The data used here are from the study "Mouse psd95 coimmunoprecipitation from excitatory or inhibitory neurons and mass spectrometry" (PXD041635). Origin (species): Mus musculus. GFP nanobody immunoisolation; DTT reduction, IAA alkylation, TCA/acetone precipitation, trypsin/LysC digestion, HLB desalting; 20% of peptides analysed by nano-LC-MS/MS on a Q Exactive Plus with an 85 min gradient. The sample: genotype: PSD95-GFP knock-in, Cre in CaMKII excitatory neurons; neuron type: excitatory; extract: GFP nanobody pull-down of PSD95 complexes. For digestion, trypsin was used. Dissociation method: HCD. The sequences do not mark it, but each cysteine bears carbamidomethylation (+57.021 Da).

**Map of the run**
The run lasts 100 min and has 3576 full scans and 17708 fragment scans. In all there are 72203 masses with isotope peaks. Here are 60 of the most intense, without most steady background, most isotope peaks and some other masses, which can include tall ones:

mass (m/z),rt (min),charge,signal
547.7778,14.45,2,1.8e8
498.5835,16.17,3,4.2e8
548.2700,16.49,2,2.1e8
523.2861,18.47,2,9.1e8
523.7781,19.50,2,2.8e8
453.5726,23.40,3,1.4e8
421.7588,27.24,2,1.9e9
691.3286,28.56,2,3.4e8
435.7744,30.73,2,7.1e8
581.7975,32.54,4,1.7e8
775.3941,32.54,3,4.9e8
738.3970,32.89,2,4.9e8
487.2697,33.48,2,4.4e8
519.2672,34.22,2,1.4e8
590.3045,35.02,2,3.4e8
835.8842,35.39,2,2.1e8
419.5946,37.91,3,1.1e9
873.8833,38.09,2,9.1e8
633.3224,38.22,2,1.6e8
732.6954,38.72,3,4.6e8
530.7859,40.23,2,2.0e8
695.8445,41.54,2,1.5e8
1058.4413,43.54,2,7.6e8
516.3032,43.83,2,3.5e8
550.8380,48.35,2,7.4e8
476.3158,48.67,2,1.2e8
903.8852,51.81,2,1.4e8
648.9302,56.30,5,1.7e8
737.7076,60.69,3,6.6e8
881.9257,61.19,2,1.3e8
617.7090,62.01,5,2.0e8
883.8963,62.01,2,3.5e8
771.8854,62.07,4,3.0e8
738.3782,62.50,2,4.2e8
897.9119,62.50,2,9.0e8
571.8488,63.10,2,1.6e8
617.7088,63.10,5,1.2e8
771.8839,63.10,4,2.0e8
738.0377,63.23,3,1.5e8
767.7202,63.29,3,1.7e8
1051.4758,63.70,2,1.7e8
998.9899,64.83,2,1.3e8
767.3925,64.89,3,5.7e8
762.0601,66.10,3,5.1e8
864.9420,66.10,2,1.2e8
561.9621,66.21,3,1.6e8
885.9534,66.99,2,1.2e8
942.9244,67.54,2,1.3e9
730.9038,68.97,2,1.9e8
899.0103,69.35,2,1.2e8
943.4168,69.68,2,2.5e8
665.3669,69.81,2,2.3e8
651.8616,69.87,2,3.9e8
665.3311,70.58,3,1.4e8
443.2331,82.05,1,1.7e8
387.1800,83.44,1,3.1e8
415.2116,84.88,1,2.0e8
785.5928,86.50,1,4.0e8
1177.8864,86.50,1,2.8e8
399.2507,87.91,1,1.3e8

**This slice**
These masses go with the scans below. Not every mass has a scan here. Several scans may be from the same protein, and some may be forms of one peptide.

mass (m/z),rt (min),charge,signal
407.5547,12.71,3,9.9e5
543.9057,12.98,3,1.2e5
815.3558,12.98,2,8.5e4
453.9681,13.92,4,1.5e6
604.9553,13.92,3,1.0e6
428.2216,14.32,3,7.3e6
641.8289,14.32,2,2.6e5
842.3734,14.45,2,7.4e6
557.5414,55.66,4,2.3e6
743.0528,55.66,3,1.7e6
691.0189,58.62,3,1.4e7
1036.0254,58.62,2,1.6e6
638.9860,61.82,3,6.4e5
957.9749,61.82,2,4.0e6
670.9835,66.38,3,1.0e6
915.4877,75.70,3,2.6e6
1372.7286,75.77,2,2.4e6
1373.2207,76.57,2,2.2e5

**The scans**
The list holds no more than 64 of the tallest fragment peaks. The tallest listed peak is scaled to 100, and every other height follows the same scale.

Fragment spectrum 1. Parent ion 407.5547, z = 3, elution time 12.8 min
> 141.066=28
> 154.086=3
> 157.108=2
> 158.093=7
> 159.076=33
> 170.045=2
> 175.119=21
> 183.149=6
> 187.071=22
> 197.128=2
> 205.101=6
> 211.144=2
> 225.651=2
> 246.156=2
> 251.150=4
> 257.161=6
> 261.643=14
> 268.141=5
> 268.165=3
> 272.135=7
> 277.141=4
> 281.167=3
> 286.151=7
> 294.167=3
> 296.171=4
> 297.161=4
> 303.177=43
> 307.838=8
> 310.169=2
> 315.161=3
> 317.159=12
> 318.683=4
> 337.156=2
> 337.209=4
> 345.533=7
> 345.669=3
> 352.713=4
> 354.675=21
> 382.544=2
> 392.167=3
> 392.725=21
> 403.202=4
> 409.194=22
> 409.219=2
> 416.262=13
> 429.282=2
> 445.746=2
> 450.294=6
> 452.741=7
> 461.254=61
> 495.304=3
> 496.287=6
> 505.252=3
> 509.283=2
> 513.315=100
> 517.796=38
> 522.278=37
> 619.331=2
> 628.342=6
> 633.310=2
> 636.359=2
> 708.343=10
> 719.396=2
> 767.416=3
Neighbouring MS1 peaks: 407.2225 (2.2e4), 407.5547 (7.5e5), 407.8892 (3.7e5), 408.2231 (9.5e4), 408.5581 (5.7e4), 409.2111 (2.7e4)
Peak labels: 175.119 y1 +R, 246.156 y2 +A, 303.177 y3 +G, 416.262 y4 +L, 513.315 y5 +P, 257.161 y5(2+), 628.342 y6 +D, 392.725 y7(2+) +R, 461.254 y8(2+) +H, 307.838 y8(3+), 517.796 y9(2+) +L, 345.533 y9(3+), 187.071 b2 +GE, 297.161 b5(2+) +LHR, 708.343 b6 +D, 354.675 b6(2+), 403.202 b7(2+) +P, 157.108 y1-H2O, 158.093 y1-NH3, 286.151 y3-NH3, 496.287 y5-NH3, 767.416 y7-NH3, 452.741 y8-NH3(2+), 509.283 y9-NH3(2+), 345.669 b6-H2O(2+), 159.076 a2, 183.149 int(PL-CO), 211.144 int(PL), 251.150 int(LH), 268.165 int(PLG), 272.135 int(RD), 294.167 int(HR), 409.194 int(HRD), 522.278 int(LHRD)
First choice: GELHRDPLGAR
Confidence: confident
From: IQ motif and SEC7 domain-containing protein 2 (Iqsec2, Q5DU25)

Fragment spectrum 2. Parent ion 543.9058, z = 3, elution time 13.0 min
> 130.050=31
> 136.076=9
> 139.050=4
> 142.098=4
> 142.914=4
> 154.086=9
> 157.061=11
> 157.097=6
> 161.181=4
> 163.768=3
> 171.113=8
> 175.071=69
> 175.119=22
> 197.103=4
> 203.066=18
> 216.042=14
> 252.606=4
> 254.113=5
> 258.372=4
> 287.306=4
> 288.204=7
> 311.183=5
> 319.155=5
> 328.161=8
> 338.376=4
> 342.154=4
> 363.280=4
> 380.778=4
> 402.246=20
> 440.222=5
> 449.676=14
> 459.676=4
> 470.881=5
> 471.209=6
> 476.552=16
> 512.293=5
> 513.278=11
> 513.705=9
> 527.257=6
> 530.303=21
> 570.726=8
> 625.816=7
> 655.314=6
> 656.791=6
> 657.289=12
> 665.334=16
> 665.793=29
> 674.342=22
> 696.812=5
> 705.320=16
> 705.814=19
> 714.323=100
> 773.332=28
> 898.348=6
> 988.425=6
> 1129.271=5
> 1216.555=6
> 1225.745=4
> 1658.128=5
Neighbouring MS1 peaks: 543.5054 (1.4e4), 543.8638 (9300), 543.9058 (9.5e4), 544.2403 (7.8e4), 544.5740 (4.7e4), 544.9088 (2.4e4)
Peak labels: 175.119 y1 +R, 288.204 y2 +L, 402.246 y3 +N, 530.303 y4 +Q, 773.332 y5 +Y[+79.9663], 988.425 y7 +SQ, 665.793 y10(2+) +GRE, 714.323 y11(2+) +P, 476.552 y11(3+), 203.066 b2 +DS, 512.293 y4-H2O, 513.278 y4-NH3, 656.791 y10-H2O(2+), 657.289 y10-NH3(2+), 705.320 y11-H2O(2+), 705.814 y11-NH3(2+), 175.071 a2, 311.183 int(PGR), 440.222 int(PGRE), 527.257 int(PGRES), 655.314 int(PGRESQ), 136.076 imm. Y, 216.042 imm. Y(ph)
First choice: DSPGRESQY[+79.9663]QNLR
Confidence: fairly confident
Other possibilities: DSPGRES[+79.9663]QYQNLR [doubtful]
From: IQ motif and SEC7 domain-containing protein 2 (Iqsec2, Q5DU25)

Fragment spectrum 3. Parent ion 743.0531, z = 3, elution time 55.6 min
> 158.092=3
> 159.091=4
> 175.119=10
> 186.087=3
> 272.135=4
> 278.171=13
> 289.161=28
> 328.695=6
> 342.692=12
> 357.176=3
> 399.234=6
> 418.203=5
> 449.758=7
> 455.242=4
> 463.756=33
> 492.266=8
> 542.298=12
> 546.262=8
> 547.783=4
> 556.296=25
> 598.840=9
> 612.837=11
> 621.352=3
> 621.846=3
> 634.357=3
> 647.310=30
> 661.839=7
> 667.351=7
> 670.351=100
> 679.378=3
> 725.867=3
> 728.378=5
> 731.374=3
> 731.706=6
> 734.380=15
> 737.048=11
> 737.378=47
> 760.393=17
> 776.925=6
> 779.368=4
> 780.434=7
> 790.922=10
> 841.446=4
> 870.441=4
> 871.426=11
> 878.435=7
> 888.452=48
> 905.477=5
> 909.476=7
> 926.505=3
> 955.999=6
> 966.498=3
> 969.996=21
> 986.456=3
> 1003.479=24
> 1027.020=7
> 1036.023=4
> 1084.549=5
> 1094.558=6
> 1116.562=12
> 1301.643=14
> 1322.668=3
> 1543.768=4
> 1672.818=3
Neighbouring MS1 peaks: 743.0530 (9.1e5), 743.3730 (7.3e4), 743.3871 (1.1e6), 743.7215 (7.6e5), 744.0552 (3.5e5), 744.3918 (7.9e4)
Peak labels: 175.119 y1 +R, 289.161 y2 +N, 418.203 y3 +E, 546.262 y4 +Q, 647.310 y5 +T, 760.393 y6 +L, 888.452 y7 +Q, 1003.479 y8 +D, 1116.562 y9 +L, 1301.643 y11 +GQ, 1543.768 y13 +LE, 1672.818 y14 +E, 1036.023 y17(2+) +RIE, 278.171 b4(2+), 342.692 b5(2+) +E, 399.234 b6(2+) +L, 926.505 b7 +E, 463.756 b7(2+), 492.266 b8(2+) +G, 556.296 b9(2+) +Q, 612.837 b10(2+) +L, 670.351 b11(2+) +D, 734.380 b12(2+) +Q, 790.922 b13(2+) +L, 841.446 b14(2+) +T, 905.477 b15(2+) +Q, 969.996 b16(2+) +E, 1027.020 b17(2+) +N, 158.092 y1-NH3, 272.135 y2-NH3, 870.441 y7-H2O, 871.426 y7-NH3, 986.456 y8-NH3, 667.351 b5-NH3, 780.434 b6-NH3, 909.476 b7-NH3, 455.242 b7-NH3(2+), 966.498 b8-NH3, 1094.558 b9-NH3, 547.783 b9-NH3(2+), 1322.668 b11-NH3, 661.839 b11-NH3(2+), 725.867 b12-NH3(2+), 737.048 p-H2O(3+), 737.378 p-NH3(3+), 186.087 int(GQ), 357.176 int(QLD)
First choice: RRIEELEGQLDQLTQENR
Confidence: confident
From: IQ motif and SEC7 domain-containing protein 2 (Iqsec2, Q5DU25)

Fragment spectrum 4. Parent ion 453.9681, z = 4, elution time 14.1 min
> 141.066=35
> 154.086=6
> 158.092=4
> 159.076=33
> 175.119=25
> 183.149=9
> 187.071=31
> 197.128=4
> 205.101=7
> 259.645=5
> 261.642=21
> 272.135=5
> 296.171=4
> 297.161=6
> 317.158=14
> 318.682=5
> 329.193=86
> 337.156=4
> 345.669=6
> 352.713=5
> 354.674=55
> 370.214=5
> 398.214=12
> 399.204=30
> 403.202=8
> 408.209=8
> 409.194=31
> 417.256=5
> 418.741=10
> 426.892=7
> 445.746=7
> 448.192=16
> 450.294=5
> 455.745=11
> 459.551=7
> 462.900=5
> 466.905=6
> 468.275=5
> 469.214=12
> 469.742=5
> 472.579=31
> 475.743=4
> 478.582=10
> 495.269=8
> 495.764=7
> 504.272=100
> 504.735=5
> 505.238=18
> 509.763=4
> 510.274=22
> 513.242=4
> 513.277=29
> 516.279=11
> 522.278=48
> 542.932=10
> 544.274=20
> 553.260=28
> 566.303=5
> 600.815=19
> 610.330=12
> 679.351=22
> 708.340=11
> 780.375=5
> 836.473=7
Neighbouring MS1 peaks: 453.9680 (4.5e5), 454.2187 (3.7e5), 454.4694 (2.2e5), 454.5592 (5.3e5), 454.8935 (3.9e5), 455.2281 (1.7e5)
Against scan 1, this peptide measures about 592.20 Da heavier. Recurring here: scan 1's b2, b5(2+), b6, b6(2+), b7(2+) and y1. Shifted by that mass, divided by the ion's charge: that scan's y5(2+) to 553.260 (y10(2+) here), y8(3+) to 505.238 (y13(3+) here), y9(3+) to 542.932 (y14(3+) here).
Peak labels: 175.119 y1 +R, 329.193 y3 +PG, 448.192 y8(2+), 504.735 y9(2+) +L, 553.260 y10(2+) +P, 459.551 y12(3+) +RD, 505.238 y13(3+) +H, 542.932 y14(3+) +L, 187.071 b2 +GE, 297.161 b5(2+) +LHR, 708.340 b6 +D, 354.674 b6(2+), 403.202 b7(2+) +P, 158.092 y1-NH3, 398.214 y4-H3PO4, 513.242 y5-H3PO4, 399.204 y8-H3PO4(2+), 455.745 y9-H3PO4(2+), 504.272 y10-H3PO4(2+), 345.669 b6-H2O(2+), 159.076 a2, 272.135 int(RD), 409.194 int(HRD), 522.278 int(LHRD), 610.330 int(PLGARD)
First choice: GELHRDPLGARDS[+79.9663]PGR
Confidence: fairly confident
From: IQ motif and SEC7 domain-containing protein 2 (Iqsec2, Q5DU25)

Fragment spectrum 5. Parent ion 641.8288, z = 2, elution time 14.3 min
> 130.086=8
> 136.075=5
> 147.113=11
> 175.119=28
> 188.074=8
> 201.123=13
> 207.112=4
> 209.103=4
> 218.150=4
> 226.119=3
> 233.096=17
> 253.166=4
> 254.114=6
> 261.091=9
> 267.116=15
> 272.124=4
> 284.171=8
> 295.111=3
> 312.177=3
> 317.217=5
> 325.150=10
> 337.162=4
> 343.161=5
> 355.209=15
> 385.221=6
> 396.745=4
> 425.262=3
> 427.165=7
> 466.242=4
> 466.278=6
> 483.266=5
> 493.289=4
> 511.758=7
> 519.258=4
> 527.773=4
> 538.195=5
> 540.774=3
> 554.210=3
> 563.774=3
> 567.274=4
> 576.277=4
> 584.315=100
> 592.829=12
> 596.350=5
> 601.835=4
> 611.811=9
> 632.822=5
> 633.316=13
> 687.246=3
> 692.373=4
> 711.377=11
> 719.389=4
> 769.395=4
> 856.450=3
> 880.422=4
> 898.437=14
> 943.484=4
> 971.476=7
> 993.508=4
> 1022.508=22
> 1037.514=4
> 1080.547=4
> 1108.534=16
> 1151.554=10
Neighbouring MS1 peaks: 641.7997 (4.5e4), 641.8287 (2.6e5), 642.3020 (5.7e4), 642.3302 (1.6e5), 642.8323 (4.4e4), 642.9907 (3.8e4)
Peak labels: 175.119 y1 +R, 312.177 y2 +H, 425.262 y3 +L, 769.395 y6 +ESQ, 898.437 y7 +E, 527.773 y8(2+) +R, 584.315 y9(2+) +L, 385.221 b3 +DLR, 971.476 b8, 1108.534 b9 +H, 880.422 y7-H2O, 1037.514 y8-NH3, 519.258 y8-NH3(2+), 201.123 a2, 943.484 a8, 1080.547 a9, 632.822 p-H2O(2+), 633.316 p-NH3(2+), 466.242 int(SQLH)
First choice: DLREESQLHR
Confidence: confident
From: IQ motif and SEC7 domain-containing protein 2 (Iqsec2, Q5DU25)

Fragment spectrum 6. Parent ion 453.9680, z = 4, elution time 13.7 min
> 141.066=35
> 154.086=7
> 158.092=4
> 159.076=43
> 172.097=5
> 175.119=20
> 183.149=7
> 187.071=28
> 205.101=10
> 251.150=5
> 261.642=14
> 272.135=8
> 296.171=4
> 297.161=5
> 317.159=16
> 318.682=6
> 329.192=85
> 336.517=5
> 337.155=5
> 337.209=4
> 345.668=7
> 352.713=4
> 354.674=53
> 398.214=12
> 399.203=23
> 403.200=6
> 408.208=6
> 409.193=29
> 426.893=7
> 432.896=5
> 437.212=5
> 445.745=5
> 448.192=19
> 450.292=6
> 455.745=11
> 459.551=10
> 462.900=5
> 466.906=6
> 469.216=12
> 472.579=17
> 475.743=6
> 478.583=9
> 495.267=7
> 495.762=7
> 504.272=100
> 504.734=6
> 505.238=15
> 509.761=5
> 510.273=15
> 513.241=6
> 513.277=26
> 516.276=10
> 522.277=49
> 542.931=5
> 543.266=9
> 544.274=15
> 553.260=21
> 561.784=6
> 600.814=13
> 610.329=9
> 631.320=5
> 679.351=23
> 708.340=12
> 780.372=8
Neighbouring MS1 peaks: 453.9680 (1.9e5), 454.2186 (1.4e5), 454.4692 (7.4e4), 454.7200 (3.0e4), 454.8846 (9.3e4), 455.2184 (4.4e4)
The same precursor as scan 4 and at about the same time. Recurring here: scan 4's y1, y3, y8(2+), y9(2+), y10(2+), y12(3+), y13(3+) and y14(3+).
Peak labels: 175.119 y1 +R, 329.192 y3 +PG, 448.192 y8(2+), 504.734 y9(2+) +L, 553.260 y10(2+) +P, 459.551 y12(3+) +RD, 505.238 y13(3+) +H, 542.931 y14(3+) +L, 187.071 b2 +GE, 437.212 b4 +LH, 297.161 b5(2+) +R, 708.340 b6 +D, 354.674 b6(2+), 403.200 b7(2+) +P, 158.092 y1-NH3, 398.214 y4-H3PO4, 513.241 y5-H3PO4, 399.203 y8-H3PO4(2+), 455.745 y9-H3PO4(2+), 504.272 y10-H3PO4(2+), 561.784 y11-H3PO4(2+), 345.668 b6-H2O(2+), 159.076 a2, 251.150 int(LH), 272.135 int(RD), 409.193 int(HRD), 522.277 int(LHRD), 610.329 int(PLGARD), 543.266 y14(3+)+i
First choice: GELHRDPLGARDS[+79.9663]PGR
Confidence: fairly confident
From: IQ motif and SEC7 domain-containing protein 2 (Iqsec2, Q5DU25)

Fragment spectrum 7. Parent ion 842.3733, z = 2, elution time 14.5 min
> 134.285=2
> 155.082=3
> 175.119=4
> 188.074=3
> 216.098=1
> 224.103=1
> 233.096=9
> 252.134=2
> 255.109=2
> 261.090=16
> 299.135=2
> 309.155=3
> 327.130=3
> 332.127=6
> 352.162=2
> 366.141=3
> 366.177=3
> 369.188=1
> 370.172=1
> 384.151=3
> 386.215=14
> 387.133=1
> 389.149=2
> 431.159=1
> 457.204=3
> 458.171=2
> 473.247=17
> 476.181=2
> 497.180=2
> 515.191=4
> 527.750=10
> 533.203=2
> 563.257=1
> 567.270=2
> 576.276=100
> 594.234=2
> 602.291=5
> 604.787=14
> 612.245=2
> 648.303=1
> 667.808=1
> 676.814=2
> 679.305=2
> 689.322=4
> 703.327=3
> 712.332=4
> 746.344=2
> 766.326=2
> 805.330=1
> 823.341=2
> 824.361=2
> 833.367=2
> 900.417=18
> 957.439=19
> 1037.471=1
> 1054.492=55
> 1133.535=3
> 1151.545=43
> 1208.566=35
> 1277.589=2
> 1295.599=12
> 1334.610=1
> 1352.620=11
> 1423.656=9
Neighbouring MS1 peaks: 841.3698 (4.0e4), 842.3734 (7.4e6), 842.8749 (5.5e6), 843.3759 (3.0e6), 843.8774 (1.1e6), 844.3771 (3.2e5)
Peak labels: 175.119 y1 +R, 386.215 y3 +PN, 473.247 y4 +S, 602.291 y5 +E, 689.322 y6 +S, 746.344 y7 +G, 900.417 y9 +GP, 957.439 y10 +G, 1054.492 y11 +P, 527.750 y11(2+), 1151.545 y12 +P, 576.276 y12(2+), 1208.566 y13 +G, 604.787 y13(2+), 1295.599 y14 +S, 648.303 y14(2+), 1352.620 y15 +G, 676.814 y15(2+), 1423.656 y16 +A, 712.332 y16(2+), 261.090 b2 +ME, 332.127 b3 +A, 389.149 b4 +G, 476.181 b5 +S, 533.203 b6 +G, 369.188 y3-NH3, 1037.471 y11-NH3, 1133.535 y12-H2O, 567.270 y12-H2O(2+), 1277.589 y14-H2O, 1334.610 y15-H2O, 667.808 y15-H2O(2+), 703.327 y16-H2O(2+), 458.171 b5-H2O, 515.191 b6-H2O, 612.245 b7-H2O, 766.326 b9-H2O, 823.341 b10-H2O, 233.096 a2, 833.367 p-H2O(2+), 155.082 int(GP), 216.098 int(AGS), 252.134 int(GPP), 299.135 int(SPN), 309.155 int(GPPG), 366.177 int(PGGPG)
First choice: MEAGSGPPGGPGSESPNR
Confidence: confident
From: IQ motif and SEC7 domain-containing protein 2 (Iqsec2, Q5DU25)

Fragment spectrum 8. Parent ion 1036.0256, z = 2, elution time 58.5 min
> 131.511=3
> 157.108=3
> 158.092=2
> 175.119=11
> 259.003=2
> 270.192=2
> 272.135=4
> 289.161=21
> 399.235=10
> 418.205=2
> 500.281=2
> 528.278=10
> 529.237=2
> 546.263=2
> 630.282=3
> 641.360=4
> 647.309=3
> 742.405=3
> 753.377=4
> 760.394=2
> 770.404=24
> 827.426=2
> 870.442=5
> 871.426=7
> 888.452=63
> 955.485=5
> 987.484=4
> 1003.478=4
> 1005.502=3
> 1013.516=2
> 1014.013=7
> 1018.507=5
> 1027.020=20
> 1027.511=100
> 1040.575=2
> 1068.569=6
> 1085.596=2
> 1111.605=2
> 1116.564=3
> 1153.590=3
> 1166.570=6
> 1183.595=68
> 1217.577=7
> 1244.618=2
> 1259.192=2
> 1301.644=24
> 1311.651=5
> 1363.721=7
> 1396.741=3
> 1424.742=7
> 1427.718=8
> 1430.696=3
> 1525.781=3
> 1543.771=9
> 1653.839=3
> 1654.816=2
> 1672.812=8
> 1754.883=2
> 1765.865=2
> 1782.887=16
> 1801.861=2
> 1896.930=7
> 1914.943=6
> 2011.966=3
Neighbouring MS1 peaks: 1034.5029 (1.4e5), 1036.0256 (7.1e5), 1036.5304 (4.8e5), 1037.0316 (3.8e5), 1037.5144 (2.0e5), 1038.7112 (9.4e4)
Compared with scan 3, this peptide measures about 156.10 Da lighter. The peaks in common include scan 3's y5, y6, y7, y8, y9, y11, y13 and y14. Shifted by that mass: scan 3's b7 to 770.404 (b6 here).
Peak labels: 175.119 y1 +R, 289.161 y2 +N, 418.205 y3 +E, 546.263 y4 +Q, 647.309 y5 +T, 760.394 y6 +L, 888.452 y7 +Q, 1003.478 y8 +D, 1116.564 y9 +L, 1244.618 y10 +Q, 1301.644 y11 +G, 1430.696 y12 +E, 1543.771 y13 +L, 1672.812 y14 +E, 1801.861 y15 +E, 1914.943 y16 +I, 270.192 b2 +RI, 399.235 b3 +E, 528.278 b4 +E, 641.360 b5 +L, 770.404 b6 +E, 827.426 b7 +G, 955.485 b8 +Q, 1068.569 b9 +L, 1183.595 b10 +D, 1311.651 b11 +Q, 1424.742 b12 +L, 1525.781 b13 +T, 1653.839 b14 +Q, 1782.887 b15 +E, 1896.930 b16 +N, 157.108 y1-H2O, 158.092 y1-NH3, 272.135 y2-NH3, 529.237 y4-NH3, 630.282 y5-NH3, 870.442 y7-H2O, 871.426 y7-NH3, 1654.816 y14-H2O, 753.377 b6-NH3, 1166.570 b10-NH3, 1765.865 b15-NH3, 500.281 a4, 742.405 a6, 1040.575 a9, 1396.741 a12, 1754.883 a15, 1027.020 p-H2O(2+), 1027.511 p-NH3(2+)
First choice: RIEELEGQLDQLTQENR
Confidence: confident
From: IQ motif and SEC7 domain-containing protein 2 (Iqsec2, Q5DU25)

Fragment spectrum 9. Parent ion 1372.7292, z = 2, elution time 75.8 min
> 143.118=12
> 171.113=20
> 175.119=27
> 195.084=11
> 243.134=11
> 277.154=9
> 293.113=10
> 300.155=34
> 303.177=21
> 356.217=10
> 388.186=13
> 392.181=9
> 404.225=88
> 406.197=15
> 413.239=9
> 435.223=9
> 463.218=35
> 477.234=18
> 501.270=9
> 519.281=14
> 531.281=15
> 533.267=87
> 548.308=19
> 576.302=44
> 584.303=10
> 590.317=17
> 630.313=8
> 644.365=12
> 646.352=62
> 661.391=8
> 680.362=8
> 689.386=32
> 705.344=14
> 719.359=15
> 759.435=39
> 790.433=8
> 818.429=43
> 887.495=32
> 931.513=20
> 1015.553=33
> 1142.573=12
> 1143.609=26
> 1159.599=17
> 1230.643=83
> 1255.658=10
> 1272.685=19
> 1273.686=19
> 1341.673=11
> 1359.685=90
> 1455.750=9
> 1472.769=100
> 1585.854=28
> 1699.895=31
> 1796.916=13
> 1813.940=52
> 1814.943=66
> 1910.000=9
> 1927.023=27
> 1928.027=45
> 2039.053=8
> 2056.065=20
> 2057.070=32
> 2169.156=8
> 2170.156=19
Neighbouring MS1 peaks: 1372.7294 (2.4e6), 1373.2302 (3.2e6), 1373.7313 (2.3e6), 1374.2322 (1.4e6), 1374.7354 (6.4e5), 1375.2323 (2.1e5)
Peak labels: 175.119 y1 +R, 303.177 y2 +Q, 404.225 y3 +T, 533.267 y4 +E, 646.352 y5 +L, 759.435 y6 +L, 887.495 y7 +Q, 1015.553 y8 +Q, 1143.609 y9 +Q, 1230.643 y10 +S, 1359.685 y11 +E, 1472.769 y12 +I, 1585.854 y13 +I, 1699.895 y14 +N, 1813.940 y15 +N, 1927.023 y16 +L, 2056.065 y17 +E, 2169.156 y18 +L, 171.113 b2 +AV, 300.155 b3 +E, 463.218 b4 +Y, 576.302 b5 +L, 689.386 b6 +L, 818.429 b7 +E, 931.513 b8 +L, 1159.599 b10 +NN, 1272.685 b11 +I, 1341.673 y11-H2O, 1455.750 y12-NH3, 1796.916 y15-NH3, 1910.000 y16-NH3, 2039.053 y17-NH3, 1142.573 b10-NH3, 1255.658 b11-NH3, 143.118 a2, 435.223 a4, 548.308 a5, 661.391 a6, 790.433 a7, 243.134 int(LE), 277.154 int(YL), 293.113 int(EY), 356.217 int(LLE), 388.186 int(EYL-H2O), 392.181 int(VEY), 406.197 int(EYL), 519.281 int(EYLL), 1273.686 b11+i, 1814.943 y15+i, 1928.027 y16+i, 2057.070 y17+i, 2170.156 y18+i
First choice: AVEYLLELNNIIESQQQLLETQR
Confidence: confident
From: IQ motif and SEC7 domain-containing protein 2 (Iqsec2, Q5DU25)

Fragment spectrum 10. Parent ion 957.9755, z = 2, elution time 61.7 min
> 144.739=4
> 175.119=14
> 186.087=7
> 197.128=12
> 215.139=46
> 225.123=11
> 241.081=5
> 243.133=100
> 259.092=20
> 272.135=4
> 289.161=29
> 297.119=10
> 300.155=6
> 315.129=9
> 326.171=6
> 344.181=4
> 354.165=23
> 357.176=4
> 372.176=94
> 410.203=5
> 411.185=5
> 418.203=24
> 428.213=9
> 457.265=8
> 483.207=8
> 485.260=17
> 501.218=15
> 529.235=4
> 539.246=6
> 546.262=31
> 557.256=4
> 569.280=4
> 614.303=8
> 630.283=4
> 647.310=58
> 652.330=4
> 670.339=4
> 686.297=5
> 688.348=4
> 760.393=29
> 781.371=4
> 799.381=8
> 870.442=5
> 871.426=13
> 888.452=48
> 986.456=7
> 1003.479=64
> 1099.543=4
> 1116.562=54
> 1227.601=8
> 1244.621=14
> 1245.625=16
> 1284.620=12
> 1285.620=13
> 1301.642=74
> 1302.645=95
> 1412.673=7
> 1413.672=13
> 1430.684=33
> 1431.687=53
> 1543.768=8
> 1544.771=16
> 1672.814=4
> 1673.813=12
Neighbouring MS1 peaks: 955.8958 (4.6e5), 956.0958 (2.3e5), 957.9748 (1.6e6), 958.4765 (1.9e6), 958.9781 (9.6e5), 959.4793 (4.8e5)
Compared with scan 8, the neutral mass is about 156.10 Da lighter. The peaks in common include scan 8's y7, y8, y9, y10, y11, y12, y13 and y14. Shifted by that mass: that scan's b3 to 243.133 (b2 here), b4 to 372.176 (b3 here), b5 to 485.260 (b4 here), b6 to 614.303 (b5 here), b8 to 799.381 (b7 here).
Peak labels: 175.119 y1 +R, 289.161 y2 +N, 418.203 y3 +E, 546.262 y4 +Q, 647.310 y5 +T, 760.393 y6 +L, 888.452 y7 +Q, 1003.479 y8 +D, 1116.562 y9 +L, 1244.621 y10 +Q, 1301.642 y11 +G, 1430.684 y12 +E, 1543.768 y13 +L, 1672.814 y14 +E, 243.133 b2 +IE, 372.176 b3 +E, 485.260 b4 +L, 614.303 b5 +E, 799.381 b7 +GQ, 272.135 y2-NH3, 529.235 y4-NH3, 630.283 y5-NH3, 870.442 y7-H2O, 871.426 y7-NH3, 986.456 y8-NH3, 1099.543 y9-NH3, 1227.601 y10-NH3, 1284.620 y11-NH3, 1412.673 y12-H2O, 225.123 b2-H2O, 354.165 b3-H2O, 781.371 b7-H2O, 215.139 a2, 344.181 a3, 457.265 a4, 186.087 int(GQ), 241.081 int(EE-H2O), 259.092 int(EE), 297.119 int(EGQ-H2O), 300.155 int(LEG), 315.129 int(EGQ), 357.176 int(QLD), 428.213 int(LEGQ), 501.218 int(EELE), 1245.625 y10+i, 1285.620 y11-NH3+i, 1302.645 y11+i, 1431.687 y12+i
First choice: IEELEGQLDQLTQENR
Confidence: confident
From: IQ motif and SEC7 domain-containing protein 2 (Iqsec2, Q5DU25)

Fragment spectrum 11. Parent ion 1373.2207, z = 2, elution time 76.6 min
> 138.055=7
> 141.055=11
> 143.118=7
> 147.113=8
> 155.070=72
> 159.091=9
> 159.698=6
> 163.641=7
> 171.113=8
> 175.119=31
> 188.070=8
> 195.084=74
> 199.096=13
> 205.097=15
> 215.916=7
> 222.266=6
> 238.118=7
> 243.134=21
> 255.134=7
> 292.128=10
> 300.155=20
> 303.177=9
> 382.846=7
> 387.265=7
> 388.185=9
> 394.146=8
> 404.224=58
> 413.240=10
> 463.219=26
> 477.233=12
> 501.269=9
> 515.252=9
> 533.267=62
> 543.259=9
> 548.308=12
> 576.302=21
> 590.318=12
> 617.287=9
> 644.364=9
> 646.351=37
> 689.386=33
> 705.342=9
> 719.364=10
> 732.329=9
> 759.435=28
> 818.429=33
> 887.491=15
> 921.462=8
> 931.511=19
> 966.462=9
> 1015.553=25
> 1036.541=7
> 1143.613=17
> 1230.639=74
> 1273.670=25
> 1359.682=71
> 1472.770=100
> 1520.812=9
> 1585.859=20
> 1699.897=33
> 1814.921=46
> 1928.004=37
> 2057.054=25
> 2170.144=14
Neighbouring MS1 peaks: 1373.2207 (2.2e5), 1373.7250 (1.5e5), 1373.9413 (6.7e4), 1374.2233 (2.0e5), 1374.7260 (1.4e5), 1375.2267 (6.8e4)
Against scan 9, this peptide measures about 0.98 Da heavier. The peaks in common include that scan's y7, y8, y9, y10, y11, y12, y13 and y14. Moved by the same mass: scan 9's b11 to 1273.670, y15 to 1814.921, y16 to 1928.004, y17 to 2057.054, y18 to 2170.144.
Peak labels: 175.119 y1 +R, 303.177 y2 +Q, 404.224 y3 +T, 533.267 y4 +E, 646.351 y5 +L, 759.435 y6 +L, 887.491 y7 +Q, 1015.553 y8 +Q, 1143.613 y9 +Q, 1230.639 y10 +S, 1359.682 y11 +E, 1472.770 y12 +I, 1585.859 y13 +I, 1699.897 y14 +N, 1814.921 y15 +N[+0.9840], 1928.004 y16 +L, 2057.054 y17 +E, 2170.144 y18 +L, 171.113 b2 +AV, 300.155 b3 +E, 463.219 b4 +Y, 576.302 b5 +L, 689.386 b6 +L, 818.429 b7 +E, 931.511 b8 +L, 1273.670 b11 +N[+0.9840]NI, 515.252 y4-H2O, 143.118 a2, 548.308 a5, 243.134 int(LE)
First choice: AVEYLLELN[+0.9840]NIIESQQQLLETQR
Confidence: confident
From: IQ motif and SEC7 domain-containing protein 2 (Iqsec2, Q5DU25)

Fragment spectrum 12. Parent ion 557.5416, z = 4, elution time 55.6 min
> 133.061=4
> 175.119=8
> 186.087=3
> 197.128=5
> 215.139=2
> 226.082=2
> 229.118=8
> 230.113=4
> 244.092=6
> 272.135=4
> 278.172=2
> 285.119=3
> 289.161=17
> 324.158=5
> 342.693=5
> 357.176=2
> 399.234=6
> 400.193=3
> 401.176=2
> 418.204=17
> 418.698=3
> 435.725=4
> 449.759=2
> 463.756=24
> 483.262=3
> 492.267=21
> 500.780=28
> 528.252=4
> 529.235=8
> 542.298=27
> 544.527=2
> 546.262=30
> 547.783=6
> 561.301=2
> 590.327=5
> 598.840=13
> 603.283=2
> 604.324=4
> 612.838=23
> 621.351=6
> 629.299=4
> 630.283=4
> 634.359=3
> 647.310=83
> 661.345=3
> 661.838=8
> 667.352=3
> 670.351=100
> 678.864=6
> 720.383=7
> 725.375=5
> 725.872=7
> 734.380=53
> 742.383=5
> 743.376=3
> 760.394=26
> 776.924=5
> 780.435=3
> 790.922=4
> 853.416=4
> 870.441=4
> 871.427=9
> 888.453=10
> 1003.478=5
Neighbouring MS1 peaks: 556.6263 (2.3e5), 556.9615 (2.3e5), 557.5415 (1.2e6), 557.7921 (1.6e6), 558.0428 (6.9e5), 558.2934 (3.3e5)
The same neutral mass as scan 3, at another charge and at about the same time. Recurring here: scan 3's y1, y2, y3, y4, y5, y6, y7 and y8.
Peak labels: 175.119 y1 +R, 289.161 y2 +N, 418.204 y3 +E, 546.262 y4 +Q, 647.310 y5 +T, 324.158 y5(2+), 760.394 y6 +L, 888.453 y7 +Q, 1003.478 y8 +D, 278.172 b4(2+), 342.693 b5(2+) +E, 399.234 b6(2+) +L, 463.756 b7(2+) +E, 492.267 b8(2+) +G, 612.838 b10(2+) +QL, 670.351 b11(2+) +D, 734.380 b12(2+) +Q, 790.922 b13(2+) +L, 561.301 b14(3+) +T, 272.135 y2-NH3, 400.193 y3-H2O, 401.176 y3-NH3, 528.252 y4-H2O, 529.235 y4-NH3, 629.299 y5-H2O, 630.283 y5-NH3, 742.383 y6-H2O, 870.441 y7-H2O, 871.427 y7-NH3, 435.725 y7-H2O(2+), 667.352 b5-NH3, 780.435 b6-NH3, 483.262 b8-H2O(2+), 547.783 b9-NH3(2+), 604.324 b10-NH3(2+), 661.345 b11-H2O(2+), 661.838 b11-NH3(2+), 725.375 b12-H2O(2+), 725.872 b12-NH3(2+), 186.087 int(GQ), 197.128 int(LT-H2O), 215.139 int(LT), 229.118 int(LD), 230.113 int(TQ), 244.092 int(DQ), 357.176 int(QLD)
First choice: RRIEELEGQLDQLTQENR
Confidence: confident
From: IQ motif and SEC7 domain-containing protein 2 (Iqsec2, Q5DU25)

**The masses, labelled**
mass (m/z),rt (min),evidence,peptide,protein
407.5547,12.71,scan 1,GELHRDPLGAR,Iqsec2
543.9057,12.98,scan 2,DSPGRESQY[+79.9663]QNLR (site uncertain),Iqsec2
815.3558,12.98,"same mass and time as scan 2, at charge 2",DSPGRESQY[+79.9663]QNLR (site uncertain),Iqsec2
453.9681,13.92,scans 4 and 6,GELHRDPLGARDS[+79.9663]PGR,Iqsec2
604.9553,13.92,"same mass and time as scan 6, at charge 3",GELHRDPLGARDS[+79.9663]PGR,Iqsec2
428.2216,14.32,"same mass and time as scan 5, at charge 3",DLREESQLHR,Iqsec2
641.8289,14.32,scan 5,DLREESQLHR,Iqsec2
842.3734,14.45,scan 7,MEAGSGPPGGPGSESPNR,Iqsec2
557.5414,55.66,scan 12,RRIEELEGQLDQLTQENR,Iqsec2
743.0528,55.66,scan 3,RRIEELEGQLDQLTQENR,Iqsec2
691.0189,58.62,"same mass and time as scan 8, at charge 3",RIEELEGQLDQLTQENR,Iqsec2
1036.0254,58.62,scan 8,RIEELEGQLDQLTQENR,Iqsec2
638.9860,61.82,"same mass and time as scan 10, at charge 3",IEELEGQLDQLTQENR,Iqsec2
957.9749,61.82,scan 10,IEELEGQLDQLTQENR,Iqsec2
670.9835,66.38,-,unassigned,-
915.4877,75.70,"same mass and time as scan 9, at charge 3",AVEYLLELNNIIESQQQLLETQR,Iqsec2
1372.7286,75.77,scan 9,AVEYLLELNNIIESQQQLLETQR,Iqsec2
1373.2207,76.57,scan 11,AVEYLLELN[+0.9840]NIIESQQQLLETQR,Iqsec2

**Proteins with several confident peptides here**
- Scans 1, 2, 3, 4, 5, 6, 7, 8, 9, 10, 11 and 12: 9 peptides of IQ motif and SEC7 domain-containing protein 2 (Iqsec2, Q5DU25). These scans cover residues 1-93 of its 1478 residues.